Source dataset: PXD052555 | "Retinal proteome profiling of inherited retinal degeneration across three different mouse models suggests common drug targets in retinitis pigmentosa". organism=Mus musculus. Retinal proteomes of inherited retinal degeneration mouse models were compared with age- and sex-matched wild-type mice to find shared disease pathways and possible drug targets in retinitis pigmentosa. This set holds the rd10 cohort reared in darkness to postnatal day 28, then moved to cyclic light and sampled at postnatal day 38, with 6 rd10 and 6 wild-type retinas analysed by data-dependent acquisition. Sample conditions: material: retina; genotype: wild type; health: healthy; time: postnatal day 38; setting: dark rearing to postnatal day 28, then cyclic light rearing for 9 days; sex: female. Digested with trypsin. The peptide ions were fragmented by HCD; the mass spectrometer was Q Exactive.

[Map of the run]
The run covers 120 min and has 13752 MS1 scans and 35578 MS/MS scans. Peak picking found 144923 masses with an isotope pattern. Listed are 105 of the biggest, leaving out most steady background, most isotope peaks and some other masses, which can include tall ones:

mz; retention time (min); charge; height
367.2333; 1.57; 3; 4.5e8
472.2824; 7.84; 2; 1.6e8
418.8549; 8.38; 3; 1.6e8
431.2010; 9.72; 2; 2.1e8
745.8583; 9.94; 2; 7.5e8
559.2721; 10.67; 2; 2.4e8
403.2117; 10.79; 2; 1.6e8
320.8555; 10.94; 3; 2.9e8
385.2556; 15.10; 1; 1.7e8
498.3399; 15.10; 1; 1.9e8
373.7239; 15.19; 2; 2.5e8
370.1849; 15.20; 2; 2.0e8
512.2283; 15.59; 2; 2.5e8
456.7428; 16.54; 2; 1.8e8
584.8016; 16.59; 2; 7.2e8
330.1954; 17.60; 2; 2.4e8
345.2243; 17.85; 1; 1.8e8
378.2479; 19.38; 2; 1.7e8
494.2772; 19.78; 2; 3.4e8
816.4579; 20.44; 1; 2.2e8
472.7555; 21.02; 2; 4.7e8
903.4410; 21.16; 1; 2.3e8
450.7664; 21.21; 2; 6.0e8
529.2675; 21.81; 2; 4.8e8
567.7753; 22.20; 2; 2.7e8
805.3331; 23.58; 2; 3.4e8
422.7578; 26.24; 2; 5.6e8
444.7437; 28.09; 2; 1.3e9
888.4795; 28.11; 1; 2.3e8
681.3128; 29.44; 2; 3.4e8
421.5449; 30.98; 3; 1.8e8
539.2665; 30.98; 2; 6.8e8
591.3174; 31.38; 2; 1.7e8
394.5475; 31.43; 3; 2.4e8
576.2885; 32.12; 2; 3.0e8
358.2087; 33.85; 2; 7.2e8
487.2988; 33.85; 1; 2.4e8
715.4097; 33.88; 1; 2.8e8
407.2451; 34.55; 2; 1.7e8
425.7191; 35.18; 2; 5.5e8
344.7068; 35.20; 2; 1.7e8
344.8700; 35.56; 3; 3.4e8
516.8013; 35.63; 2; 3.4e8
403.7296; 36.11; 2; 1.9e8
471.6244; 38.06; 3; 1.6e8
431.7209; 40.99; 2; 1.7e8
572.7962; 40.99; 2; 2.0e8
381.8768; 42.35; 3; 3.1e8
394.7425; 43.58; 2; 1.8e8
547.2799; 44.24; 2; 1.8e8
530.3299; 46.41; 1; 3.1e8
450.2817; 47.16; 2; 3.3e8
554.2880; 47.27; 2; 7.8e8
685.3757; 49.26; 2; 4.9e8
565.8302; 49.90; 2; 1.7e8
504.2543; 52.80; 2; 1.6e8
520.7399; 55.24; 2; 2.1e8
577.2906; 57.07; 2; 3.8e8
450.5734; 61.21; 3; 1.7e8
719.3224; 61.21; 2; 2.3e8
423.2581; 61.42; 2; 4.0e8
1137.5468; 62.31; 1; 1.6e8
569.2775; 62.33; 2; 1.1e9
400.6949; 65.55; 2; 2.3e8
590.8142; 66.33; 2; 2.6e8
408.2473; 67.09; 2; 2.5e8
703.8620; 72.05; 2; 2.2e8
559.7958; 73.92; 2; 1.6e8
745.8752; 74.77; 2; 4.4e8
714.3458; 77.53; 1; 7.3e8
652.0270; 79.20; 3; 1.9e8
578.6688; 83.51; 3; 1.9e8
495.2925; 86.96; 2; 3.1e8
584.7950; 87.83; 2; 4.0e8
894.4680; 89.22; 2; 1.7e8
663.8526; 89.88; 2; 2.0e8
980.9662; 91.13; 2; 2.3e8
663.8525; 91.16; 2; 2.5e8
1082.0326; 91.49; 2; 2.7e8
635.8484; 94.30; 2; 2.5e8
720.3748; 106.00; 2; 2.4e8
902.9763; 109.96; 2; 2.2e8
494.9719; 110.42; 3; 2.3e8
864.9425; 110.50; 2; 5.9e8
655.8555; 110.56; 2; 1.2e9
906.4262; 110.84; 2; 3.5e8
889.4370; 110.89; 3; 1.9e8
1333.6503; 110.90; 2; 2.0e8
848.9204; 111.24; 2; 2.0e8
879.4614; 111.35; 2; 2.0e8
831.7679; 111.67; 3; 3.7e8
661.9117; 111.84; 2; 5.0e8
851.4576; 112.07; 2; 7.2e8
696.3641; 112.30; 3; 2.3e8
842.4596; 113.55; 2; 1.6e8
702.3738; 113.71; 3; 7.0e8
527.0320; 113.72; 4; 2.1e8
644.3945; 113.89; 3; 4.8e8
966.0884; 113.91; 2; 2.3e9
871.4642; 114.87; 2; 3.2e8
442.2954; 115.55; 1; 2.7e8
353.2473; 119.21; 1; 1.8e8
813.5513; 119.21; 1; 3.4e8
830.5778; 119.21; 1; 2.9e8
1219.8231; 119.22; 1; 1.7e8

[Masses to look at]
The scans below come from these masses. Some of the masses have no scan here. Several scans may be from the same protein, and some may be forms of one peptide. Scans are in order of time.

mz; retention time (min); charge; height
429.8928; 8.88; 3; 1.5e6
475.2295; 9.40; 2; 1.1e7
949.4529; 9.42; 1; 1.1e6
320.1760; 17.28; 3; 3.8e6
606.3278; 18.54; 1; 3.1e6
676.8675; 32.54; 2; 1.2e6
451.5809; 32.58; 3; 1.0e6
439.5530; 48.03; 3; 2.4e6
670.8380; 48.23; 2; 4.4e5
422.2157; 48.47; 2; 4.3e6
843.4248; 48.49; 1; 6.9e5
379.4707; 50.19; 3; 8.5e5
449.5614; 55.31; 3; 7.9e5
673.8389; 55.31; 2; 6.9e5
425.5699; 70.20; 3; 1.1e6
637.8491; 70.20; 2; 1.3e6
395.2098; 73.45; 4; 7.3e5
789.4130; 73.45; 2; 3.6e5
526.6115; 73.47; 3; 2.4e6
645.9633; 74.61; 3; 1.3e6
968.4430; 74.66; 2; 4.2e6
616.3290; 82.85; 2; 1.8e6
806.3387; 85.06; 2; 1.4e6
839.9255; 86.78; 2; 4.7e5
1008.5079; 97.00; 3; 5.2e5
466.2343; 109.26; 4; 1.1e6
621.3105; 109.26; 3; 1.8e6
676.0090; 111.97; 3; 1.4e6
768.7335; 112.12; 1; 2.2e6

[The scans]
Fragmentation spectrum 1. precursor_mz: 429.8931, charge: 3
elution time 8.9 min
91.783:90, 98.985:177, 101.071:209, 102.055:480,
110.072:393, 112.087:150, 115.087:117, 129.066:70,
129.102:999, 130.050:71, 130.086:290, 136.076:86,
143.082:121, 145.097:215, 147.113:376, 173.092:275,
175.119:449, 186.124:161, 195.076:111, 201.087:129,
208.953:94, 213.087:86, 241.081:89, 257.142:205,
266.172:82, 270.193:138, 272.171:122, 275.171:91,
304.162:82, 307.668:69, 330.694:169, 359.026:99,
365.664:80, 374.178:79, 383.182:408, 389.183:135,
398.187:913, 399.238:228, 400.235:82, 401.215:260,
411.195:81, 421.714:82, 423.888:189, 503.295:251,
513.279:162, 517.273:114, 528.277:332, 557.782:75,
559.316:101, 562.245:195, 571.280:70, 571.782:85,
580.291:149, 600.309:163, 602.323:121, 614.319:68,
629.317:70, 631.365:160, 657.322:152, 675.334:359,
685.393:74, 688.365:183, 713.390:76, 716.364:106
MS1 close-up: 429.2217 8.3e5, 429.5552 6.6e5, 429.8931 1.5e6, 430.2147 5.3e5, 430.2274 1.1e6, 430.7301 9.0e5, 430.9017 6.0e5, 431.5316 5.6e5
ID: RLEEEQAREK, probability 99%
Annotation:
91.783:90 unknown, 98.985:177 unknown, 101.071:209 imm(Q), 102.055:480 imm(E),
110.072:393 unknown, 112.087:150 imm(R-NH3), 115.087:117 unknown, 129.066:70 unknown,
129.102:999 y(1)-H2O, 130.050:71 unknown, 130.086:290 y(1)-NH3, 136.076:86 unknown,
143.082:121 unknown, 145.097:215 unknown, 147.113:376 y(1), 173.092:275 unknown,
175.119:449 unknown, 186.124:161 unknown, 195.076:111 unknown, 201.087:129 unknown,
208.953:94 unknown, 213.087:86 unknown, 241.081:89 unknown, 257.142:205 unknown,
266.172:82 unknown, 270.193:138 b(2), 272.171:122 unknown, 275.171:91 unknown,
304.162:82 unknown, 307.668:69 y(5)-NH3++, 330.694:169 unknown, 359.026:99 unknown,
365.664:80 unknown, 374.178:79 unknown, 383.182:408 unknown, 389.183:135 unknown,
398.187:913 unknown, 399.238:228 b(3), 400.235:82 unknown, 401.215:260 unknown,
411.195:81 unknown, 421.714:82 unknown, 423.888:189 precursor-H2O+++, 503.295:251 y(4),
513.279:162 unknown, 517.273:114 unknown, 528.277:332 b(4), 557.782:75 unknown,
559.316:101 unknown, 562.245:195 unknown, 571.280:70 b(9)++, 571.782:85 b(9)++ 13C,
580.291:149 unknown, 600.309:163 unknown, 602.323:121 unknown, 614.319:68 y(5)-NH3,
629.317:70 unknown, 631.365:160 unknown, 657.322:152 b(5), 675.334:359 unknown,
685.393:74 unknown, 688.365:183 unknown, 713.390:76 unknown, 716.364:106 unknown

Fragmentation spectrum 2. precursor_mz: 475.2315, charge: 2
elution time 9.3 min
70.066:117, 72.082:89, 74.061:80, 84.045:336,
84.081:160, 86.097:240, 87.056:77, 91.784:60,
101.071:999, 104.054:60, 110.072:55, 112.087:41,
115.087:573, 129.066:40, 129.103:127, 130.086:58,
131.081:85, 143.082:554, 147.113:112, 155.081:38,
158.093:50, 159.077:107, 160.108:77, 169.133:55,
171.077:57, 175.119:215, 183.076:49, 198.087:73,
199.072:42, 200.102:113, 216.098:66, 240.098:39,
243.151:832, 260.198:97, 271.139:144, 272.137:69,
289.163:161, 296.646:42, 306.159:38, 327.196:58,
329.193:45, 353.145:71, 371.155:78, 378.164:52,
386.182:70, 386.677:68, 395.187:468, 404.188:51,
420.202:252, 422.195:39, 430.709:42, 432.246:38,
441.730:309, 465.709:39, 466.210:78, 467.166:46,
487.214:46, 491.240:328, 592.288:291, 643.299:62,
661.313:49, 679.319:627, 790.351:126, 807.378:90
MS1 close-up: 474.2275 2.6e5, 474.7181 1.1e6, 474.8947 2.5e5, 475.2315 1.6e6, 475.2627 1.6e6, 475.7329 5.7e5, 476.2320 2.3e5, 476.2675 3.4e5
ID: AAQSTAMNR, probability 99%
Annotation:
70.066:117 unknown, 72.082:89 unknown, 74.061:80 imm(T), 84.045:336 imm(Q-NH3),
84.081:160 unknown, 86.097:240 unknown, 87.056:77 imm(N), 91.784:60 unknown,
101.071:999 imm(Q), 104.054:60 imm(M), 110.072:55 unknown, 112.087:41 imm(R-NH3),
115.087:573 a(2), 129.066:40 unknown, 129.103:127 unknown, 130.086:58 unknown,
131.081:85 unknown, 143.082:554 b(2), 147.113:112 unknown, 155.081:38 unknown,
158.093:50 y(1)-NH3, 159.077:107 unknown, 160.108:77 unknown, 169.133:55 unknown,
171.077:57 unknown, 175.119:215 y(1), 183.076:49 unknown, 198.087:73 QS-H2O internal,
199.072:42 unknown, 200.102:113 AQ internal, 216.098:66 QS internal, 240.098:39 unknown,
243.151:832 unknown, 260.198:97 unknown, 271.139:144 b(3), 272.137:69 y(2)-NH3,
289.163:161 y(2), 296.646:42 y(5)++, 306.159:38 unknown, 327.196:58 unknown,
329.193:45 unknown, 353.145:71 unknown, 371.155:78 unknown, 378.164:52 unknown,
386.182:70 unknown, 386.677:68 unknown, 395.187:468 y(7)-H2O++, 404.188:51 unknown,
420.202:252 y(3), 422.195:39 unknown, 430.709:42 y(8)-H2O++, 432.246:38 unknown,
441.730:309 unknown, 465.709:39 unknown, 466.210:78 unknown, 467.166:46 unknown,
487.214:46 unknown, 491.240:328 y(4), 592.288:291 y(5), 643.299:62 unknown,
661.313:49 y(6)-H2O, 679.319:627 y(6), 790.351:126 y(7)-NH3, 807.378:90 y(7)

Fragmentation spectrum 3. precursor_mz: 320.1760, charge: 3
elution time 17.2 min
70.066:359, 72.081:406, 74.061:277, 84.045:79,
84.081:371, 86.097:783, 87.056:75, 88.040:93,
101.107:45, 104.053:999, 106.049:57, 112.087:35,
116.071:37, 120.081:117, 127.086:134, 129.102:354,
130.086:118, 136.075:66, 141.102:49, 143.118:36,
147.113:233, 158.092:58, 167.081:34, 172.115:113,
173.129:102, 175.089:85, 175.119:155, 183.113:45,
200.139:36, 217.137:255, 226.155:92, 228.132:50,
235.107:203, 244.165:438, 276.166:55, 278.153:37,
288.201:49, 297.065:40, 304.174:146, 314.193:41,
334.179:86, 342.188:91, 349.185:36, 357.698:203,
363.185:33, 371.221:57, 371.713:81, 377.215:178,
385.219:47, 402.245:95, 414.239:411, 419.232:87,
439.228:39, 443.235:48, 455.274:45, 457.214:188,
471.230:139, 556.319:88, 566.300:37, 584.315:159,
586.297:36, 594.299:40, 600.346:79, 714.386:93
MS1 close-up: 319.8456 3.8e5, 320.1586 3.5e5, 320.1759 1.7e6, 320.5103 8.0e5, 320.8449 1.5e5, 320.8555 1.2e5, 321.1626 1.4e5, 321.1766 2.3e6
ID: MLNAREPK, probability 99%
Annotation:
70.066:359 imm(P), 72.081:406 unknown, 74.061:277 y(1)++, 84.045:79 imm(E-H2O),
84.081:371 imm(K-NH3), 86.097:783 imm(L/I), 87.056:75 imm(N), 88.040:93 unknown,
101.107:45 imm(K), 104.053:999 imm(M), 106.049:57 unknown, 112.087:35 imm(R-NH3),
116.071:37 unknown, 120.081:117 unknown, 127.086:134 unknown, 129.102:354 y(1)-H2O,
130.086:118 y(1)-NH3, 136.075:66 unknown, 141.102:49 unknown, 143.118:36 unknown,
147.113:233 y(1), 158.092:58 unknown, 167.081:34 unknown, 172.115:113 unknown,
173.129:102 unknown, 175.089:85 unknown, 175.119:155 unknown, 183.113:45 unknown,
200.139:36 LN-CO internal, 217.137:255 a(2), 226.155:92 y(2)-H2O, 228.132:50 LN internal,
235.107:203 unknown, 244.165:438 y(2), 276.166:55 unknown, 278.153:37 unknown,
288.201:49 unknown, 297.065:40 unknown, 304.174:146 unknown, 314.193:41 unknown,
334.179:86 unknown, 342.188:91 NAR internal, 349.185:36 y(6)-NH3++, 357.698:203 y(6)++,
363.185:33 unknown, 371.221:57 unknown, 371.713:81 unknown, 377.215:178 unknown,
385.219:47 unknown, 402.245:95 unknown, 414.239:411 y(7)++, 419.232:87 unknown,
439.228:39 unknown, 443.235:48 unknown, 455.274:45 LNAR internal, 457.214:188 unknown,
471.230:139 NARE internal, 556.319:88 unknown, 566.300:37 unknown, 584.315:159 unknown,
586.297:36 unknown, 594.299:40 unknown, 600.346:79 y(5), 714.386:93 y(6)

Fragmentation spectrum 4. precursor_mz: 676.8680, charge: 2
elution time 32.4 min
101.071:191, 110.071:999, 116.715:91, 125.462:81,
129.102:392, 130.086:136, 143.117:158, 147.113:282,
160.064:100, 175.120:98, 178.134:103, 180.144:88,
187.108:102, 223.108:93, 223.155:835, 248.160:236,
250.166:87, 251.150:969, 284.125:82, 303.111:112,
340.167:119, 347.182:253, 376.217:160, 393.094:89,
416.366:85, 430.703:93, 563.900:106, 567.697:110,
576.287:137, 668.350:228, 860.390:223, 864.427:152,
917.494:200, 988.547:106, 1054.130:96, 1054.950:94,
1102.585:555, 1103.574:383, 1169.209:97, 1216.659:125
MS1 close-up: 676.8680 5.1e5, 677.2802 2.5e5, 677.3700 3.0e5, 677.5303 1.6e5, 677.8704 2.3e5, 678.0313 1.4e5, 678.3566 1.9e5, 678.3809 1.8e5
ID: HLNATVNNLQTK, probability 99%
Annotation:
101.071:191 imm(Q), 110.071:999 imm(H), 116.715:91 unknown, 125.462:81 unknown,
129.102:392 y(1)-H2O, 130.086:136 y(1)-NH3, 143.117:158 unknown, 147.113:282 y(1),
160.064:100 unknown, 175.120:98 unknown, 178.134:103 unknown, 180.144:88 unknown,
187.108:102 unknown, 223.108:93 unknown, 223.155:835 a(2), 248.160:236 y(2),
250.166:87 unknown, 251.150:969 b(2), 284.125:82 unknown, 303.111:112 unknown,
340.167:119 unknown, 347.182:253 b(3)-H2O, 376.217:160 y(3), 393.094:89 unknown,
416.366:85 unknown, 430.703:93 unknown, 563.900:106 unknown, 567.697:110 unknown,
576.287:137 unknown, 668.350:228 precursor-NH3++, 860.390:223 unknown, 864.427:152 b(8),
917.494:200 y(8), 988.547:106 y(9), 1054.130:96 unknown, 1054.950:94 unknown,
1102.585:555 y(10), 1103.574:383 unknown, 1169.209:97 unknown, 1216.659:125 unknown

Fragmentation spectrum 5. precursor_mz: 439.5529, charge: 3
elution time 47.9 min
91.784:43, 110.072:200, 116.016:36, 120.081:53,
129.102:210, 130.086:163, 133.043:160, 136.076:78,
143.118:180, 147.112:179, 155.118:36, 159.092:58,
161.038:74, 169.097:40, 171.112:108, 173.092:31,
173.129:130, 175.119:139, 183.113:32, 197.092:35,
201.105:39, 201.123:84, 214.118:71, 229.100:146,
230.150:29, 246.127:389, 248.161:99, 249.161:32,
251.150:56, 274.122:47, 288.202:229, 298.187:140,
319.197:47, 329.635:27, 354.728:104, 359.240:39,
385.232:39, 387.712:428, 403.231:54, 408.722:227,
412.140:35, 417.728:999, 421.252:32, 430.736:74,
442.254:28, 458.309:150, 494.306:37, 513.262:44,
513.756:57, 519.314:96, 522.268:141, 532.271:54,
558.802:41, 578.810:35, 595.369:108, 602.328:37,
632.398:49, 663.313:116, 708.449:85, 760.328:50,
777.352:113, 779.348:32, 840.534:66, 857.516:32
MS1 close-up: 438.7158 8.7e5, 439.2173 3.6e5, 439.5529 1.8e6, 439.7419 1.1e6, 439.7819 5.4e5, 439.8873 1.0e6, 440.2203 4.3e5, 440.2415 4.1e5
ID: C(+57.02)IC(+57.02)NHLSLATK, probability 99%
Annotation:
91.784:43 unknown, 110.072:200 imm(H), 116.016:36 unknown, 120.081:53 unknown,
129.102:210 y(1)-H2O, 130.086:163 y(1)-NH3, 133.043:160 a(1), 136.076:78 unknown,
143.118:180 unknown, 147.112:179 y(1), 155.118:36 unknown, 159.092:58 unknown,
161.038:74 unknown, 169.097:40 unknown, 171.112:108 unknown, 173.092:31 unknown,
173.129:130 unknown, 175.119:139 unknown, 183.113:32 unknown, 197.092:35 unknown,
201.105:39 unknown, 201.123:84 unknown, 214.118:71 unknown, 229.100:146 unknown,
230.150:29 y(2)-H2O, 246.127:389 a(2), 248.161:99 y(2), 249.161:32 unknown,
251.150:56 unknown, 274.122:47 b(2), 288.202:229 unknown, 298.187:140 unknown,
319.197:47 y(3), 329.635:27 unknown, 354.728:104 unknown, 359.240:39 unknown,
385.232:39 y(7)++, 387.712:428 unknown, 403.231:54 unknown, 408.722:227 unknown,
412.140:35 C(+57.02)NH internal, 417.728:999 unknown, 421.252:32 unknown, 430.736:74 unknown,
442.254:28 y(8)++, 458.309:150 unknown, 494.306:37 unknown, 513.262:44 y(9)-H2O++,
513.756:57 y(9)-NH3++, 519.314:96 y(5), 522.268:141 y(9)++, 532.271:54 unknown,
558.802:41 unknown, 578.810:35 y(10)++, 595.369:108 unknown, 602.328:37 unknown,
632.398:49 y(6), 663.313:116 unknown, 708.449:85 unknown, 760.328:50 unknown,
777.352:113 unknown, 779.348:32 unknown, 840.534:66 unknown, 857.516:32 unknown
Probably co-isolated: VNMEDLR (2+, m/z 438.72): 175.12 y(1) | 214.12 b(2) | 288.20 y(2) | 403.23 y(3) | 532.27 y(4) | 663.31 y(5) | 777.35 y(6)

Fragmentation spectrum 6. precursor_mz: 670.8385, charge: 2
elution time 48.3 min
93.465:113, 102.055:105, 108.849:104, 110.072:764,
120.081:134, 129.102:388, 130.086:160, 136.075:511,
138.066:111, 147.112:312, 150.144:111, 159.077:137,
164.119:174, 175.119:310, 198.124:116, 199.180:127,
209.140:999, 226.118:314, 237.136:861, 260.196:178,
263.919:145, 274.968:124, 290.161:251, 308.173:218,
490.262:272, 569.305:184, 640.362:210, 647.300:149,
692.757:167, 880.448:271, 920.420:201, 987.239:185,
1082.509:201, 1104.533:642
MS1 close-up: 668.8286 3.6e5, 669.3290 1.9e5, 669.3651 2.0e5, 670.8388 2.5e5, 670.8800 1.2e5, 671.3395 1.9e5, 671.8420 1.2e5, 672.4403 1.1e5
ID: HVAITEEADDLK, probability 90%
Annotation:
93.465:113 unknown, 102.055:105 imm(E), 108.849:104 unknown, 110.072:764 imm(H),
120.081:134 unknown, 129.102:388 y(1)-H2O, 130.086:160 y(1)-NH3, 136.075:511 unknown,
138.066:111 unknown, 147.112:312 y(1), 150.144:111 unknown, 159.077:137 unknown,
164.119:174 unknown, 175.119:310 unknown, 198.124:116 unknown, 199.180:127 unknown,
209.140:999 a(2), 226.118:314 unknown, 237.136:861 b(2), 260.196:178 y(2),
263.919:145 unknown, 274.968:124 unknown, 290.161:251 b(3)-H2O, 308.173:218 b(3),
490.262:272 unknown, 569.305:184 unknown, 640.362:210 unknown, 647.300:149 unknown,
692.757:167 unknown, 880.448:271 unknown, 920.420:201 y(8), 987.239:185 unknown,
1082.509:201 unknown, 1104.533:642 y(10)

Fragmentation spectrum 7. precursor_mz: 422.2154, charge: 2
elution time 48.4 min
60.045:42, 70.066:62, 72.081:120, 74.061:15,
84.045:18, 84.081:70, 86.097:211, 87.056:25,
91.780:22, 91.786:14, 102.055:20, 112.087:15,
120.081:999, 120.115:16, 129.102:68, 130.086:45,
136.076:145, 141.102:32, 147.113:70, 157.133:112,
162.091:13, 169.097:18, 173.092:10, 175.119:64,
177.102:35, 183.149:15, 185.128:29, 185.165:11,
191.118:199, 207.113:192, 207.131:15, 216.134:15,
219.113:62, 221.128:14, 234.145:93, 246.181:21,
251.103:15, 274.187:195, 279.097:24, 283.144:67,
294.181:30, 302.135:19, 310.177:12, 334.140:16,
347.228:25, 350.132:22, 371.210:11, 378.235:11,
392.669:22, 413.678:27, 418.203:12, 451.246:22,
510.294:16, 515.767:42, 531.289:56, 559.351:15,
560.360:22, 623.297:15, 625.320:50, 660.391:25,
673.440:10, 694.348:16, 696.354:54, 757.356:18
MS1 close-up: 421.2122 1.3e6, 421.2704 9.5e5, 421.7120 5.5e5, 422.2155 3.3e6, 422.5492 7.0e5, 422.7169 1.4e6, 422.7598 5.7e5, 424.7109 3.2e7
ID: FADYISK, probability 99%
Annotation:
60.045:42 imm(S), 70.066:62 unknown, 72.081:120 unknown, 74.061:15 unknown,
84.045:18 unknown, 84.081:70 imm(K-NH3), 86.097:211 imm(L/I), 87.056:25 unknown,
91.780:22 unknown, 91.786:14 unknown, 102.055:20 unknown, 112.087:15 unknown,
120.081:999 imm(F), 120.115:16 unknown, 129.102:68 y(1)-H2O, 130.086:45 y(1)-NH3,
136.076:145 imm(Y), 141.102:32 unknown, 147.113:70 y(1), 157.133:112 unknown,
162.091:13 unknown, 169.097:18 unknown, 173.092:10 unknown, 175.119:64 unknown,
177.102:35 unknown, 183.149:15 unknown, 185.128:29 unknown, 185.165:11 unknown,
191.118:199 a(2), 207.113:192 unknown, 207.131:15 unknown, 216.134:15 y(2)-H2O,
219.113:62 b(2), 221.128:14 unknown, 234.145:93 y(2), 246.181:21 unknown,
251.103:15 DY-CO internal, 274.187:195 unknown, 279.097:24 DY internal, 283.144:67 unknown,
294.181:30 unknown, 302.135:19 unknown, 310.177:12 unknown, 334.140:16 b(3),
347.228:25 y(3), 350.132:22 ADY internal, 371.210:11 unknown, 378.235:11 unknown,
392.669:22 unknown, 413.678:27 unknown, 418.203:12 unknown, 451.246:22 unknown,
510.294:16 y(4), 515.767:42 unknown, 531.289:56 unknown, 559.351:15 unknown,
560.360:22 unknown, 623.297:15 unknown, 625.320:50 y(5), 660.391:25 unknown,
673.440:10 unknown, 694.348:16 unknown, 696.354:54 y(6), 757.356:18 unknown

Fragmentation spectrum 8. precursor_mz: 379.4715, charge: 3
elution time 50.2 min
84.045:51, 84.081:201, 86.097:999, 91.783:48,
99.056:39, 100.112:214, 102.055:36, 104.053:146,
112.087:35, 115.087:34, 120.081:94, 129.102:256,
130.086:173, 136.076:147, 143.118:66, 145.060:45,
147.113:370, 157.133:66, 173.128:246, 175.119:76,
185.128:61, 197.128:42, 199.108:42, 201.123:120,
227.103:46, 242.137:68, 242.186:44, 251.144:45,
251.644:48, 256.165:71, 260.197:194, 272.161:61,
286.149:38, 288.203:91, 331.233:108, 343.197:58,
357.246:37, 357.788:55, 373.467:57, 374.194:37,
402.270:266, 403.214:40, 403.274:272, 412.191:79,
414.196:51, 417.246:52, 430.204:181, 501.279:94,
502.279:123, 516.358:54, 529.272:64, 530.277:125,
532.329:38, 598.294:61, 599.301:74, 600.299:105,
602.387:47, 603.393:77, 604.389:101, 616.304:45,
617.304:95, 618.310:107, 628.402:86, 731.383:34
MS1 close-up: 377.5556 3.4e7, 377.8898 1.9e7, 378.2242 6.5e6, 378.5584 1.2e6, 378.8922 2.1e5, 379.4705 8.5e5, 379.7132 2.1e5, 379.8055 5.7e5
ID: GSDFDC(+57.02)ELR, carrying a calcium ion in place of two protons (+37.947 Da) at an undetermined site, probability 25% or none of these, probability 75%
Annotation:
84.045:51 imm(E-H2O), 84.081:201 unknown, 86.097:999 imm(L/I), 91.783:48 unknown,
99.056:39 unknown, 100.112:214 unknown, 102.055:36 imm(E), 104.053:146 unknown,
112.087:35 imm(R-NH3), 115.087:34 unknown, 120.081:94 imm(F), 129.102:256 unknown,
130.086:173 unknown, 136.076:147 unknown, 143.118:66 unknown, 145.060:45 b(2),
147.113:370 unknown, 157.133:66 unknown, 173.128:246 unknown, 175.119:76 y(1),
185.128:61 unknown, 197.128:42 unknown, 199.108:42 unknown, 201.123:120 unknown,
227.103:46 unknown, 242.137:68 unknown, 242.186:44 unknown, 251.144:45 unknown,
251.644:48 unknown, 256.165:71 unknown, 260.197:194 unknown, 272.161:61 unknown,
286.149:38 unknown, 288.203:91 y(2), 331.233:108 unknown, 343.197:58 unknown,
357.246:37 unknown, 357.788:55 unknown, 373.467:57 precursor-H2O+++, 374.194:37 unknown,
402.270:266 unknown, 403.214:40 unknown, 403.274:272 unknown, 412.191:79 unknown,
414.196:51 unknown, 417.246:52 y(3), 430.204:181 unknown, 501.279:94 unknown,
502.279:123 unknown, 516.358:54 unknown, 529.272:64 unknown, 530.277:125 unknown,
532.329:38 unknown, 598.294:61 unknown, 599.301:74 unknown, 600.299:105 unknown,
602.387:47 unknown, 603.393:77 unknown, 604.389:101 unknown, 616.304:45 unknown,
617.304:95 unknown, 618.310:107 unknown, 628.402:86 unknown, 731.383:34 unknown

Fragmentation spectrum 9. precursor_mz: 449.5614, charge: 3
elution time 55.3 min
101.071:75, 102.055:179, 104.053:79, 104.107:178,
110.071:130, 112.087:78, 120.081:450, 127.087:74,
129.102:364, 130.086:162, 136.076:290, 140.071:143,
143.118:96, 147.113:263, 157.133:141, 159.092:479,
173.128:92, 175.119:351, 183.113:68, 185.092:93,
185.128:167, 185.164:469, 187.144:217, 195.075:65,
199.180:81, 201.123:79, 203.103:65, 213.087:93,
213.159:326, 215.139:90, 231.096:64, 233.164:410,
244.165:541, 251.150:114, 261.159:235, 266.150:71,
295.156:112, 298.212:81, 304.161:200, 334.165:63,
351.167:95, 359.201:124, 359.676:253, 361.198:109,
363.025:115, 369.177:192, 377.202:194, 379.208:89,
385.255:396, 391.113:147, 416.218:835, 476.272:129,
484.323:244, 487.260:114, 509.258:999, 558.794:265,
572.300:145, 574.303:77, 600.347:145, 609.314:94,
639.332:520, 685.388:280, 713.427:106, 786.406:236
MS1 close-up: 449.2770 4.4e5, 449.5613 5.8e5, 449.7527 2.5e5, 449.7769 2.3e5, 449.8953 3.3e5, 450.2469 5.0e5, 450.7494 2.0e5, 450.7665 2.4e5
ID: ETVWLEREER, probability 99%
Annotation:
101.071:75 unknown, 102.055:179 a(1), 104.053:79 unknown, 104.107:178 unknown,
110.071:130 unknown, 112.087:78 imm(R-NH3), 120.081:450 unknown, 127.087:74 unknown,
129.102:364 unknown, 130.086:162 unknown, 136.076:290 unknown, 140.071:143 unknown,
143.118:96 unknown, 147.113:263 unknown, 157.133:141 unknown, 159.092:479 imm(W),
173.128:92 unknown, 175.119:351 y(1), 183.113:68 unknown, 185.092:93 unknown,
185.128:167 unknown, 185.164:469 unknown, 187.144:217 unknown, 195.075:65 unknown,
199.180:81 unknown, 201.123:79 unknown, 203.103:65 a(2), 213.087:93 b(2)-H2O,
213.159:326 unknown, 215.139:90 unknown, 231.096:64 b(2), 233.164:410 unknown,
244.165:541 unknown, 251.150:114 unknown, 261.159:235 unknown, 266.150:71 unknown,
295.156:112 y(4)++, 298.212:81 unknown, 304.161:200 y(2), 334.165:63 unknown,
351.167:95 y(5)-NH3++, 359.201:124 unknown, 359.676:253 y(5)++, 361.198:109 unknown,
363.025:115 unknown, 369.177:192 unknown, 377.202:194 unknown, 379.208:89 unknown,
385.255:396 unknown, 391.113:147 unknown, 416.218:835 y(6)++, 476.272:129 unknown,
484.323:244 unknown, 487.260:114 unknown, 509.258:999 y(7)++, 558.794:265 y(8)++,
572.300:145 unknown, 574.303:77 unknown, 600.347:145 unknown, 609.314:94 y(9)++,
639.332:520 unknown, 685.388:280 unknown, 713.427:106 unknown, 786.406:236 unknown

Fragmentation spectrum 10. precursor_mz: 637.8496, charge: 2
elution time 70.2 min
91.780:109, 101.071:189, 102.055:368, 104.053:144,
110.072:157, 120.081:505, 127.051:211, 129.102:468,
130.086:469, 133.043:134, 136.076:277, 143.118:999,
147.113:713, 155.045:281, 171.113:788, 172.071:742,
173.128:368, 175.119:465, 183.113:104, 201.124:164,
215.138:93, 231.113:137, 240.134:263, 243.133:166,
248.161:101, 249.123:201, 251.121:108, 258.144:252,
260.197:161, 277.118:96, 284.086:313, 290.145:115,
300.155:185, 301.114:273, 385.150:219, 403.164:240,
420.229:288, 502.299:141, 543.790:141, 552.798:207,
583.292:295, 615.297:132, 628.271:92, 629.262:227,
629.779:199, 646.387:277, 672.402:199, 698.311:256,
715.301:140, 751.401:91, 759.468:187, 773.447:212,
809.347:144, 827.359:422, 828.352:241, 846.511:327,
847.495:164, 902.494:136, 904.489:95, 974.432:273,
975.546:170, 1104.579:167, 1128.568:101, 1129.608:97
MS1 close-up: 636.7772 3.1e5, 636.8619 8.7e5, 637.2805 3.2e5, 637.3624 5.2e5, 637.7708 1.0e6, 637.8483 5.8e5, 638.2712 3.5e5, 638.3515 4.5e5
ID: GLEESITRLEK, probability 99%
Annotation:
91.780:109 unknown, 101.071:189 unknown, 102.055:368 imm(E), 104.053:144 unknown,
110.072:157 unknown, 120.081:505 unknown, 127.051:211 unknown, 129.102:468 y(1)-H2O,
130.086:469 y(1)-NH3, 133.043:134 unknown, 136.076:277 unknown, 143.118:999 a(2),
147.113:713 y(1), 155.045:281 unknown, 171.113:788 b(2), 172.071:742 unknown,
173.128:368 unknown, 175.119:465 unknown, 183.113:104 unknown, 201.124:164 unknown,
215.138:93 unknown, 231.113:137 unknown, 240.134:263 unknown, 243.133:166 unknown,
248.161:101 unknown, 249.123:201 unknown, 251.121:108 unknown, 258.144:252 y(2)-H2O,
260.197:161 unknown, 277.118:96 unknown, 284.086:313 unknown, 290.145:115 unknown,
300.155:185 b(3), 301.114:273 unknown, 385.150:219 unknown, 403.164:240 unknown,
420.229:288 unknown, 502.299:141 unknown, 543.790:141 y(9)-H2O++, 552.798:207 y(9)++,
583.292:295 unknown, 615.297:132 unknown, 628.271:92 unknown, 629.262:227 unknown,
629.779:199 unknown, 646.387:277 y(5), 672.402:199 unknown, 698.311:256 unknown,
715.301:140 unknown, 751.401:91 unknown, 759.468:187 y(6), 773.447:212 unknown,
809.347:144 unknown, 827.359:422 unknown, 828.352:241 unknown, 846.511:327 y(7),
847.495:164 unknown, 902.494:136 unknown, 904.489:95 unknown, 974.432:273 unknown,
975.546:170 y(8), 1104.579:167 y(9), 1128.568:101 unknown, 1129.608:97 unknown

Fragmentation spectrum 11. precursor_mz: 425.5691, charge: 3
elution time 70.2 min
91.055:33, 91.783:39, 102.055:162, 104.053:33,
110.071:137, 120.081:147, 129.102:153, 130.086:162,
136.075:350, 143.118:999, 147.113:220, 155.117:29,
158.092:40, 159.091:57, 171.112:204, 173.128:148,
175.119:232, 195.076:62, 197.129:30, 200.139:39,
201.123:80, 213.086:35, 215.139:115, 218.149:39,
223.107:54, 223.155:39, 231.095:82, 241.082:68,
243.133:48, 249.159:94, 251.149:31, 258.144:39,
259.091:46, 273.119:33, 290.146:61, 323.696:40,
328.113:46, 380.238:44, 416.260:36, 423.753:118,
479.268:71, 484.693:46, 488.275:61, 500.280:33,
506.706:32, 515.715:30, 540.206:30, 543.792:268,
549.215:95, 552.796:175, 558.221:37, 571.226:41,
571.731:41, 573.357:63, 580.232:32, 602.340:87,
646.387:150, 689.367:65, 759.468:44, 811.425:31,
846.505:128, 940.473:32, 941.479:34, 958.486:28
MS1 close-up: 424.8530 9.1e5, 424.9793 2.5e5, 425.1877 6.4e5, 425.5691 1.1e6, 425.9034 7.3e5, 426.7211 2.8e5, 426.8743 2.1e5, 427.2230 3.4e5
Same neutral mass as scan 10, at another charge and at about the same time. Shared peaks include scan 10's b(2), y(1), y(5), y(6), y(7) and y(9)++.
ID: GLEESITRLEK, probability 99%
Annotation:
91.055:33 unknown, 91.783:39 unknown, 102.055:162 imm(E), 104.053:33 unknown,
110.071:137 unknown, 120.081:147 unknown, 129.102:153 y(1)-H2O, 130.086:162 y(1)-NH3,
136.075:350 unknown, 143.118:999 a(2), 147.113:220 y(1), 155.117:29 unknown,
158.092:40 unknown, 159.091:57 unknown, 171.112:204 b(2), 173.128:148 SI-CO internal,
175.119:232 unknown, 195.076:62 unknown, 197.129:30 IT-H2O internal, 200.139:39 unknown,
201.123:80 SI internal, 213.086:35 unknown, 215.139:115 IT internal, 218.149:39 unknown,
223.107:54 unknown, 223.155:39 unknown, 231.095:82 EE-CO internal, 241.082:68 EE-H2O internal,
243.133:48 LE internal, 249.159:94 unknown, 251.149:31 unknown, 258.144:39 y(2)-H2O,
259.091:46 EE internal, 273.119:33 unknown, 290.146:61 unknown, 323.696:40 y(5)++,
328.113:46 unknown, 380.238:44 y(6)++, 416.260:36 unknown, 423.753:118 y(7)++,
479.268:71 y(8)-H2O++, 484.693:46 unknown, 488.275:61 y(8)++, 500.280:33 b(9)++,
506.706:32 unknown, 515.715:30 unknown, 540.206:30 unknown, 543.792:268 y(9)-H2O++,
549.215:95 unknown, 552.796:175 y(9)++, 558.221:37 unknown, 571.226:41 unknown,
571.731:41 unknown, 573.357:63 unknown, 580.232:32 unknown, 602.340:87 unknown,
646.387:150 y(5), 689.367:65 unknown, 759.468:44 y(6), 811.425:31 unknown,
846.505:128 y(7), 940.473:32 unknown, 941.479:34 unknown, 958.486:28 unknown

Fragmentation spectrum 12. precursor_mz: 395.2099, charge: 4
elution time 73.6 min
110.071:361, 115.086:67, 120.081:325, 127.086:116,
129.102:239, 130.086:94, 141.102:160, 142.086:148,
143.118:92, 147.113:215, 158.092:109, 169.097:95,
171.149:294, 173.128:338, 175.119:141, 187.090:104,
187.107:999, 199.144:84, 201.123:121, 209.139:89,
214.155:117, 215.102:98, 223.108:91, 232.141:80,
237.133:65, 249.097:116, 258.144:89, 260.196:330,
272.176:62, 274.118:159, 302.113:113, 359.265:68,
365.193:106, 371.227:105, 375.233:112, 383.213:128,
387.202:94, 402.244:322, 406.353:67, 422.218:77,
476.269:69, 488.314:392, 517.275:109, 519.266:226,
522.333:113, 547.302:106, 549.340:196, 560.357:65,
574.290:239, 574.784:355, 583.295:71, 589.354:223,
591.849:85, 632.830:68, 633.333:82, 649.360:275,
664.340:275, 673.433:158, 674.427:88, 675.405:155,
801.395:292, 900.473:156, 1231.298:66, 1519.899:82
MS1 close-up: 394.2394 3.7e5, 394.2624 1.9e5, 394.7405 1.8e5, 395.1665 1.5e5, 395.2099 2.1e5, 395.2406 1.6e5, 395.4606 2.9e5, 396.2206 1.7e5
ID: DVVVQHVHFDGLGR, probability 99%
Annotation:
110.071:361 imm(H), 115.086:67 unknown, 120.081:325 imm(F), 127.086:116 unknown,
129.102:239 unknown, 130.086:94 unknown, 141.102:160 unknown, 142.086:148 unknown,
143.118:92 unknown, 147.113:215 unknown, 158.092:109 y(1)-NH3, 169.097:95 unknown,
171.149:294 VV-CO internal, 173.128:338 unknown, 175.119:141 y(1), 187.090:104 unknown,
187.107:999 a(2), 199.144:84 VV internal, 201.123:121 unknown, 209.139:89 HV-CO internal,
214.155:117 unknown, 215.102:98 b(2), 223.108:91 unknown, 232.141:80 y(2),
237.133:65 HV internal, 249.097:116 unknown, 258.144:89 unknown, 260.196:330 unknown,
272.176:62 unknown, 274.118:159 unknown, 302.113:113 unknown, 359.265:68 unknown,
365.193:106 VQH internal, 371.227:105 unknown, 375.233:112 unknown, 383.213:128 unknown,
387.202:94 unknown, 402.244:322 y(4), 406.353:67 unknown, 422.218:77 y(11)+++,
476.269:69 unknown, 488.314:392 unknown, 517.275:109 y(5), 519.266:226 y(9)++,
522.333:113 unknown, 547.302:106 unknown, 549.340:196 unknown, 560.357:65 unknown,
574.290:239 y(10)-H2O++, 574.784:355 y(10)-NH3++, 583.295:71 y(10)++, 589.354:223 unknown,
591.849:85 unknown, 632.830:68 y(11)++, 633.333:82 y(11)++ 13C, 649.360:275 unknown,
664.340:275 y(6), 673.433:158 unknown, 674.427:88 unknown, 675.405:155 unknown,
801.395:292 y(7), 900.473:156 y(8), 1231.298:66 unknown, 1519.899:82 unknown

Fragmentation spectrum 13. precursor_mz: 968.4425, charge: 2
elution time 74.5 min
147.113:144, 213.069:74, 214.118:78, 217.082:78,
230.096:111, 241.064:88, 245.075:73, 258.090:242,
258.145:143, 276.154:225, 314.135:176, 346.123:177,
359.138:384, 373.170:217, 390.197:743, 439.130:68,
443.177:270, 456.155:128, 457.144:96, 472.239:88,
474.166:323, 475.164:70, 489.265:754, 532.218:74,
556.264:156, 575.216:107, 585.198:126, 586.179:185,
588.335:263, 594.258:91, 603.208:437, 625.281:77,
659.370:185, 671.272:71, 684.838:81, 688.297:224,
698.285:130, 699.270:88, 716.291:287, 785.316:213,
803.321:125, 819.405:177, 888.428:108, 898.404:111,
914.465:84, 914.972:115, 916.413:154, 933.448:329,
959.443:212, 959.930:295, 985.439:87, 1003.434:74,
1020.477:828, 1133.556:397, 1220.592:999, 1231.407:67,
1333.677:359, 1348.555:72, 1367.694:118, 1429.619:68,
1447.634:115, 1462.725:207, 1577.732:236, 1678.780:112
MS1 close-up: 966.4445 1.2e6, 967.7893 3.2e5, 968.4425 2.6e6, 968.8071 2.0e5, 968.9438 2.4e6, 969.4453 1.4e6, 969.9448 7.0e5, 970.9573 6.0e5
ID: C(+57.02)PTDELSLSNC(+57.02)AVVNEK, probability 99%
Annotation:
147.113:144 y(1), 213.069:74 unknown, 214.118:78 VN internal, 217.082:78 TD internal,
230.096:111 a(2), 241.064:88 unknown, 245.075:73 DE internal, 258.090:242 b(2),
258.145:143 y(2)-H2O, 276.154:225 y(2), 314.135:176 PTD internal, 346.123:177 TDE internal,
359.138:384 b(3), 373.170:217 y(3)-NH3, 390.197:743 y(3), 439.130:68 unknown,
443.177:270 PTDE internal, 456.155:128 b(4)-H2O, 457.144:96 unknown, 472.239:88 y(4)-NH3,
474.166:323 b(4), 475.164:70 unknown, 489.265:754 y(4), 532.218:74 unknown,
556.264:156 PTDEL internal, 575.216:107 a(5), 585.198:126 b(5)-H2O, 586.179:185 unknown,
588.335:263 y(5), 594.258:91 unknown, 603.208:437 b(5), 625.281:77 unknown,
659.370:185 y(6), 671.272:71 unknown, 684.838:81 unknown, 688.297:224 a(6),
698.285:130 b(6)-H2O, 699.270:88 unknown, 716.291:287 b(6), 785.316:213 b(7)-H2O,
803.321:125 b(7), 819.405:177 y(7), 888.428:108 y(16)++, 898.404:111 b(8)-H2O,
914.465:84 unknown, 914.972:115 unknown, 916.413:154 b(8), 933.448:329 y(8),
959.443:212 precursor-H2O++, 959.930:295 precursor-NH3++, 985.439:87 b(9)-H2O, 1003.434:74 b(9),
1020.477:828 y(9), 1133.556:397 y(10), 1220.592:999 y(11), 1231.407:67 unknown,
1333.677:359 y(12), 1348.555:72 b(12), 1367.694:118 unknown, 1429.619:68 b(13)-H2O,
1447.634:115 b(13), 1462.725:207 y(13), 1577.732:236 y(14), 1678.780:112 y(15)

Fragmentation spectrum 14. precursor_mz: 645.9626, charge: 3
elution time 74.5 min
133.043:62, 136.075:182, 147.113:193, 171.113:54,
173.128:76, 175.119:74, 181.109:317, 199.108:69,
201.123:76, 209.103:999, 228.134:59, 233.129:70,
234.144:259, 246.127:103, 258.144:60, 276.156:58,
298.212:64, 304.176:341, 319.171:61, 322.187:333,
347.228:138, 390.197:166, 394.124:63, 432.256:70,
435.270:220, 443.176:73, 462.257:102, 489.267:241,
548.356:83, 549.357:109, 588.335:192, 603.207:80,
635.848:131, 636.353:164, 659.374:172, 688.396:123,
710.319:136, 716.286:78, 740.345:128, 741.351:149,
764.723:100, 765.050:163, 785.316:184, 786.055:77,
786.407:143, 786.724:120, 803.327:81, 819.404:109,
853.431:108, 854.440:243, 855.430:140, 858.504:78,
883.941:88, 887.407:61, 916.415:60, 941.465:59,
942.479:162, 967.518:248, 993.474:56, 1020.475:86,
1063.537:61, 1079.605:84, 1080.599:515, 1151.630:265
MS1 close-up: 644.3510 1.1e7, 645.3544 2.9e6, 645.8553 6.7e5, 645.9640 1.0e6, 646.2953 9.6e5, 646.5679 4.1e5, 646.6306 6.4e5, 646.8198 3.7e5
Same neutral mass as scan 13, in a different charge state and at about the same time. Shared peaks include that scan's y(1), y(2), y(3), y(4), y(5), y(6), y(7) and y(9).
ID: C(+57.02)PTDELSLSNC(+57.02)AVVNEK, probability 99%
Annotation:
133.043:62 a(1), 136.075:182 unknown, 147.113:193 y(1), 171.113:54 unknown,
173.128:76 unknown, 175.119:74 unknown, 181.109:317 unknown, 199.108:69 unknown,
201.123:76 unknown, 209.103:999 unknown, 228.134:59 unknown, 233.129:70 unknown,
234.144:259 unknown, 246.127:103 unknown, 258.144:60 y(2)-H2O, 276.156:58 y(2),
298.212:64 unknown, 304.176:341 unknown, 319.171:61 unknown, 322.187:333 unknown,
347.228:138 unknown, 390.197:166 y(3), 394.124:63 unknown, 432.256:70 unknown,
435.270:220 unknown, 443.176:73 unknown, 462.257:102 unknown, 489.267:241 y(4),
548.356:83 unknown, 549.357:109 unknown, 588.335:192 y(5), 603.207:80 b(5),
635.848:131 unknown, 636.353:164 unknown, 659.374:172 y(6), 688.396:123 unknown,
710.319:136 unknown, 716.286:78 b(6), 740.345:128 unknown, 741.351:149 unknown,
764.723:100 unknown, 765.050:163 unknown, 785.316:184 b(7)-H2O, 786.055:77 unknown,
786.407:143 unknown, 786.724:120 unknown, 803.327:81 b(7), 819.404:109 y(7),
853.431:108 unknown, 854.440:243 unknown, 855.430:140 unknown, 858.504:78 unknown,
883.941:88 unknown, 887.407:61 unknown, 916.415:60 b(8), 941.465:59 unknown,
942.479:162 unknown, 967.518:248 unknown, 993.474:56 unknown, 1020.475:86 y(9),
1063.537:61 unknown, 1079.605:84 unknown, 1080.599:515 unknown, 1151.630:265 unknown

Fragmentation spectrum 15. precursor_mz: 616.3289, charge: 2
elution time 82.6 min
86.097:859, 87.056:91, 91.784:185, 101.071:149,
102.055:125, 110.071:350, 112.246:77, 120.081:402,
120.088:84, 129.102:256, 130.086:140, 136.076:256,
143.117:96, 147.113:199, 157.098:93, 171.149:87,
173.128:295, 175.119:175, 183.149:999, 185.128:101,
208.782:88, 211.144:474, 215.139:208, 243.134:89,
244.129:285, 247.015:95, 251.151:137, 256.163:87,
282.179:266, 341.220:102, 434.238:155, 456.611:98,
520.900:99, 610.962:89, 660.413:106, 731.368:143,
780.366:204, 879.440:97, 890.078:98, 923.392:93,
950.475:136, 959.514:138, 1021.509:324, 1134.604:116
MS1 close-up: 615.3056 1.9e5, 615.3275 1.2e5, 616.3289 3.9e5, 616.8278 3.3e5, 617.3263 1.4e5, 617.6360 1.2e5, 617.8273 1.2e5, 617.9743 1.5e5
ID: PIAAVMNTWTK, probability 99%
Annotation:
86.097:859 imm(L/I), 87.056:91 imm(N), 91.784:185 unknown, 101.071:149 unknown,
102.055:125 unknown, 110.071:350 unknown, 112.246:77 unknown, 120.081:402 unknown,
120.088:84 unknown, 129.102:256 y(1)-H2O, 130.086:140 y(1)-NH3, 136.076:256 unknown,
143.117:96 unknown, 147.113:199 y(1), 157.098:93 unknown, 171.149:87 unknown,
173.128:295 unknown, 175.119:175 unknown, 183.149:999 a(2), 185.128:101 IA internal,
208.782:88 unknown, 211.144:474 b(2), 215.139:208 unknown, 243.134:89 unknown,
244.129:285 unknown, 247.015:95 unknown, 251.151:137 unknown, 256.163:87 IAA internal,
282.179:266 b(3), 341.220:102 unknown, 434.238:155 y(3), 456.611:98 unknown,
520.900:99 unknown, 610.962:89 unknown, 660.413:106 unknown, 731.368:143 unknown,
780.366:204 y(6), 879.440:97 y(7), 890.078:98 unknown, 923.392:93 unknown,
950.475:136 y(8), 959.514:138 unknown, 1021.509:324 y(9), 1134.604:116 y(10)

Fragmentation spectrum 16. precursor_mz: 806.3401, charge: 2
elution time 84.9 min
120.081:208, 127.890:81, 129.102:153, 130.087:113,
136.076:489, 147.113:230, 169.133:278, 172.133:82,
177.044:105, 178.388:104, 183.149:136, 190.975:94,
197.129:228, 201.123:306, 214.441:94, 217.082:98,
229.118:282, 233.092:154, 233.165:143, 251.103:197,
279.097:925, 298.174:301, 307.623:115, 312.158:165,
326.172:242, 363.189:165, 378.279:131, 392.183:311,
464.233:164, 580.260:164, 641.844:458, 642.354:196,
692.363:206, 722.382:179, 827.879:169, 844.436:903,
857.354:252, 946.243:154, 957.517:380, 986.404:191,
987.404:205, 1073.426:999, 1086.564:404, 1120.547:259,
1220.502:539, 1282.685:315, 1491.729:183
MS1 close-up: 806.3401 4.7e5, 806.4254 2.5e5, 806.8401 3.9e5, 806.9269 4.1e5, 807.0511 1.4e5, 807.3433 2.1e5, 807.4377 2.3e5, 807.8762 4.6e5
ID: YDLFSEDYDTSEK, probability 99%
Annotation:
120.081:208 imm(F), 127.890:81 unknown, 129.102:153 y(1)-H2O, 130.087:113 y(1)-NH3,
136.076:489 imm(Y), 147.113:230 y(1), 169.133:278 unknown, 172.133:82 unknown,
177.044:105 unknown, 178.388:104 unknown, 183.149:136 unknown, 190.975:94 unknown,
197.129:228 unknown, 201.123:306 unknown, 214.441:94 unknown, 217.082:98 unknown,
229.118:282 unknown, 233.092:154 unknown, 233.165:143 unknown, 251.103:197 a(2),
279.097:925 b(2), 298.174:301 unknown, 307.623:115 unknown, 312.158:165 unknown,
326.172:242 unknown, 363.189:165 y(3), 378.279:131 unknown, 392.183:311 b(3),
464.233:164 y(4), 580.260:164 unknown, 641.844:458 unknown, 642.354:196 unknown,
692.363:206 unknown, 722.382:179 unknown, 827.879:169 unknown, 844.436:903 unknown,
857.354:252 y(7), 946.243:154 unknown, 957.517:380 unknown, 986.404:191 y(8),
987.404:205 y(8) 13C, 1073.426:999 y(9), 1086.564:404 unknown, 1120.547:259 unknown,
1220.502:539 y(10), 1282.685:315 unknown, 1491.729:183 unknown
Probably co-isolated: EVTPVELPNC(+57.02)NLVK (2+, m/z 806.42): 229.12 b(2) | 844.44 y(7) | 957.52 y(8) | 1086.56 y(9) | 1282.69 y(11)

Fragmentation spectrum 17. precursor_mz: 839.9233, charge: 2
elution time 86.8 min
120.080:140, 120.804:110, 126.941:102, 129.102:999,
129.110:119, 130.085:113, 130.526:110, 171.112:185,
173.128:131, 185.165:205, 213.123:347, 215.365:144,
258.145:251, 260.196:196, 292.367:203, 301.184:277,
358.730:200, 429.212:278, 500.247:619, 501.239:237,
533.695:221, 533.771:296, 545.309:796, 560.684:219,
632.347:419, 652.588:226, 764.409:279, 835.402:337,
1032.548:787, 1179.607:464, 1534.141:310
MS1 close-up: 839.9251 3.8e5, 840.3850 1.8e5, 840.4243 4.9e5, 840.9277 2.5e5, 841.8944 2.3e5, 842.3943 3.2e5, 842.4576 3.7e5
ID: (+57.02)-VTNGAFTGEISPGMIK, probability 40% or none of these, probability 60%
Annotation:
120.080:140 imm(F), 120.804:110 unknown, 126.941:102 unknown, 129.102:999 a(1),
129.110:119 unknown, 130.085:113 y(1)-NH3, 130.526:110 unknown, 171.112:185 unknown,
173.128:131 unknown, 185.165:205 unknown, 213.123:347 unknown, 215.365:144 unknown,
258.145:251 b(2), 260.196:196 y(2), 292.367:203 unknown, 301.184:277 unknown,
358.730:200 unknown, 429.212:278 b(4), 500.247:619 b(5), 501.239:237 unknown,
533.695:221 unknown, 533.771:296 unknown, 545.309:796 y(5), 560.684:219 unknown,
632.347:419 y(6), 652.588:226 unknown, 764.409:279 unknown, 835.402:337 unknown,
1032.548:787 y(10), 1179.607:464 y(11), 1534.141:310 unknown

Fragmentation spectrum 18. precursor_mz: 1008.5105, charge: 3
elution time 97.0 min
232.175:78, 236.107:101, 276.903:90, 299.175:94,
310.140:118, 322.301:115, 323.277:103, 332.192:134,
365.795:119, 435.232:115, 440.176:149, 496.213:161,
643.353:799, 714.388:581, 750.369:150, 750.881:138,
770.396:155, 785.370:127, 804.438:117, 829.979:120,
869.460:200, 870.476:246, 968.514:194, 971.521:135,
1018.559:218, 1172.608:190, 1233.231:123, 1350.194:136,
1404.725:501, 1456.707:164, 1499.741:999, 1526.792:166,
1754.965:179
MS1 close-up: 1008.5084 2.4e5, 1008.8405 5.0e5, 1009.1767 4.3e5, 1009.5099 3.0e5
ID: QVAPTC(+57.02)LVVDPSSAVPTENSTGVAPGSLNR, probability 90%
Annotation:
232.175:78 unknown, 236.107:101 unknown, 276.903:90 unknown, 299.175:94 b(3),
310.140:118 unknown, 322.301:115 unknown, 323.277:103 unknown, 332.192:134 unknown,
365.795:119 unknown, 435.232:115 unknown, 440.176:149 unknown, 496.213:161 unknown,
643.353:799 y(6), 714.388:581 y(7), 750.369:150 y(15)++, 750.881:138 unknown,
770.396:155 b(7), 785.370:127 unknown, 804.438:117 unknown, 829.979:120 unknown,
869.460:200 b(8), 870.476:246 y(9), 968.514:194 b(9), 971.521:135 y(10),
1018.559:218 unknown, 1172.608:190 y(12), 1233.231:123 unknown, 1350.194:136 unknown,
1404.725:501 unknown, 1456.707:164 unknown, 1499.741:999 y(15), 1526.792:166 unknown,
1754.965:179 unknown

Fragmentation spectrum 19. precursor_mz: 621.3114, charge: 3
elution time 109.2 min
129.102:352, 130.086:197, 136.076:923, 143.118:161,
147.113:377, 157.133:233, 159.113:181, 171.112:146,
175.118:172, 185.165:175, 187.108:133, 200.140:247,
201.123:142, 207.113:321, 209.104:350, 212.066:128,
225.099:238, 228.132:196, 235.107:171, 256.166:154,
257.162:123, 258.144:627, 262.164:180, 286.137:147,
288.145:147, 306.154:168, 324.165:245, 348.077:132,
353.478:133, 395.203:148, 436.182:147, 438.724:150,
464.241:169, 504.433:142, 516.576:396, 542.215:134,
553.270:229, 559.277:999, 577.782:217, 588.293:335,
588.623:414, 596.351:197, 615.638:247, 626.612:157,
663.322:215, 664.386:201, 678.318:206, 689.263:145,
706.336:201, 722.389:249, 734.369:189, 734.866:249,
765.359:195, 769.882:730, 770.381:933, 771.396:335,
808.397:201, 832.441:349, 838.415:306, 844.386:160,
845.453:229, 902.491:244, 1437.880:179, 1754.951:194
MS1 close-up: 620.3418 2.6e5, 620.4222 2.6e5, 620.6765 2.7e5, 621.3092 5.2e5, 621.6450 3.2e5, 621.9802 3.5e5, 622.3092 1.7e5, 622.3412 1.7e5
ID: no peptide assigned

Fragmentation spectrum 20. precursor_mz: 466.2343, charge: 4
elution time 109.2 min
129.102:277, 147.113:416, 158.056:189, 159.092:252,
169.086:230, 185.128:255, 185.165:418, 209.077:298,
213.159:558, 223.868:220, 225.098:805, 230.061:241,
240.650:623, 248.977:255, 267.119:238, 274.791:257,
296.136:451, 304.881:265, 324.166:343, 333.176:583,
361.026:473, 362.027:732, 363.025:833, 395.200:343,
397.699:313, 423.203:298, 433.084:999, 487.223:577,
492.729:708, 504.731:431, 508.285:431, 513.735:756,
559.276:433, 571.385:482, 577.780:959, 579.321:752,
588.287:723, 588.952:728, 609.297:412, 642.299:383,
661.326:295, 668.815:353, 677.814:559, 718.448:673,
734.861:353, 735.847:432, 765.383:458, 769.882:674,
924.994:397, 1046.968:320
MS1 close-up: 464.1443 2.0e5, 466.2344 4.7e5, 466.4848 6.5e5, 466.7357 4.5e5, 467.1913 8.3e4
ID: no reliable match

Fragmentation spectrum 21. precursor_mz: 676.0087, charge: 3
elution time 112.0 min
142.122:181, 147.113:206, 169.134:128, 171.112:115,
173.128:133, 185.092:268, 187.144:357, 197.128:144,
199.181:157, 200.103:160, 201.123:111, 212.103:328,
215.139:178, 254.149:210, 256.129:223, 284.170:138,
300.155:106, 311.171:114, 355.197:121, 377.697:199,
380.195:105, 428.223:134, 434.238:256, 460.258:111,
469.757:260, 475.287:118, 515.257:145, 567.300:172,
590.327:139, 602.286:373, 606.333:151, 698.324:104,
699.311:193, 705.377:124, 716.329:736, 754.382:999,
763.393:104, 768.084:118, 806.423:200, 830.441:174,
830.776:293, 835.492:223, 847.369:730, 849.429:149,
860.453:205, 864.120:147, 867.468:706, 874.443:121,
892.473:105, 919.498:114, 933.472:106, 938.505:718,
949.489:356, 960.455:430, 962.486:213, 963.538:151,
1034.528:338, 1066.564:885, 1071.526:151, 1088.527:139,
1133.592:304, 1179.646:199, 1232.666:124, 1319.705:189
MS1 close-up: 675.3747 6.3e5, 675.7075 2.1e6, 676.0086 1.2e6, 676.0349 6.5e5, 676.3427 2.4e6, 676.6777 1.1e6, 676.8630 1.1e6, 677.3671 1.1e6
ID: (+42.01)-AAAVRQDLAQLMNSSGSHK, probability 99%
Annotation:
142.122:181 unknown, 147.113:206 y(1), 169.134:128 unknown, 171.112:115 AV internal,
173.128:133 unknown, 185.092:268 b(2), 187.144:357 unknown, 197.128:144 unknown,
199.181:157 unknown, 200.103:160 AQ internal, 201.123:111 unknown, 212.103:328 unknown,
215.139:178 unknown, 254.149:210 unknown, 256.129:223 b(3), 284.170:138 y(2),
300.155:106 DLA internal, 311.171:114 unknown, 355.197:121 b(4), 377.697:199 b(7)++,
380.195:105 unknown, 428.223:134 y(4), 434.238:256 b(8)++, 460.258:111 unknown,
469.757:260 b(9)++, 475.287:118 unknown, 515.257:145 y(5), 567.300:172 unknown,
590.327:139 b(11)++, 602.286:373 y(6), 606.333:151 unknown, 698.324:104 y(7)-H2O,
699.311:193 y(7)-NH3, 705.377:124 unknown, 716.329:736 y(7), 754.382:999 b(7),
763.393:104 unknown, 768.084:118 unknown, 806.423:200 unknown, 830.441:174 unknown,
830.776:293 unknown, 835.492:223 unknown, 847.369:730 y(8), 849.429:149 unknown,
860.453:205 unknown, 864.120:147 unknown, 867.468:706 b(8), 874.443:121 unknown,
892.473:105 unknown, 919.498:114 unknown, 933.472:106 unknown, 938.505:718 b(9),
949.489:356 unknown, 960.455:430 y(9), 962.486:213 unknown, 963.538:151 unknown,
1034.528:338 unknown, 1066.564:885 b(10), 1071.526:151 unknown, 1088.527:139 unknown,
1133.592:304 unknown, 1179.646:199 b(11), 1232.666:124 unknown, 1319.705:189 unknown

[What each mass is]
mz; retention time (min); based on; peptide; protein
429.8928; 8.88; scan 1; RLEEEQAREK; Map7
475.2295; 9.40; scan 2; AAQSTAMNR; Nsf
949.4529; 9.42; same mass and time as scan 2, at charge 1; AAQSTAMNR; Nsf
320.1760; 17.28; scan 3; MLNAREPK; Nsf
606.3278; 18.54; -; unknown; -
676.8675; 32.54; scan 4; HLNATVNNLQTK; Rufy3
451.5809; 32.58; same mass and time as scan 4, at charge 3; HLNATVNNLQTK; Rufy3
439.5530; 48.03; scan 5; C(+57.02)IC(+57.02)NHLSLATK; Scrn1
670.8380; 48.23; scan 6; HVAITEEADDLK; Rp1
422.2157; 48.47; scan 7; FADYISK; Arl6ip5
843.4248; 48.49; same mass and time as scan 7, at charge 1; FADYISK; Arl6ip5
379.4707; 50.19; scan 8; GSDFDC(+57.02)ELR, carrying a calcium ion in place of two protons (+37.947 Da) at an undetermined site (only a guess); Hnrnpk, if the peptide is right
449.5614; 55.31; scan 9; ETVWLEREER; Map7
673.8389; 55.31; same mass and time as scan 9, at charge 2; ETVWLEREER; Map7
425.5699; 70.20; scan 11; GLEESITRLEK; Palm
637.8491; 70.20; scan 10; GLEESITRLEK; Palm
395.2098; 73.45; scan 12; DVVVQHVHFDGLGR; Samm50
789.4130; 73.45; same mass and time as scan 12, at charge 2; DVVVQHVHFDGLGR; Samm50
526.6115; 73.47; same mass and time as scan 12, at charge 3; DVVVQHVHFDGLGR; Samm50
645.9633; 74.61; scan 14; C(+57.02)PTDELSLSNC(+57.02)AVVNEK; Nsf
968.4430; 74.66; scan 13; C(+57.02)PTDELSLSNC(+57.02)AVVNEK; Nsf
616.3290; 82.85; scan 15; PIAAVMNTWTK; Npepps
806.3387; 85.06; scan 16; YDLFSEDYDTSEK; Synj1
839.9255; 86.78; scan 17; (+57.02)-VTNGAFTGEISPGMIK (only a guess); Tpi1, if the peptide is right
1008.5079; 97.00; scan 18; QVAPTC(+57.02)LVVDPSSAVPTENSTGVAPGSLNR; Ctbp2
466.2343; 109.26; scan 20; unknown; -
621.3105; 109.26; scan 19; unknown; -
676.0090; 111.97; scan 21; (+42.01)-AAAVRQDLAQLMNSSGSHK; Cops4
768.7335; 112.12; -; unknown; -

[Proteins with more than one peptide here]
- Scans 1 and 9: 2 peptides of Ensconsin (Map7, O88735). These scans cover residues 85-94 and 515-524 of its 730 residues.
- Scans 2, 3, 13 and 14: 3 peptides of Vesicle-fusing ATPase (Nsf, P46460). These scans cover residues 11-27, 276-283 and 447-455 of its 744 residues.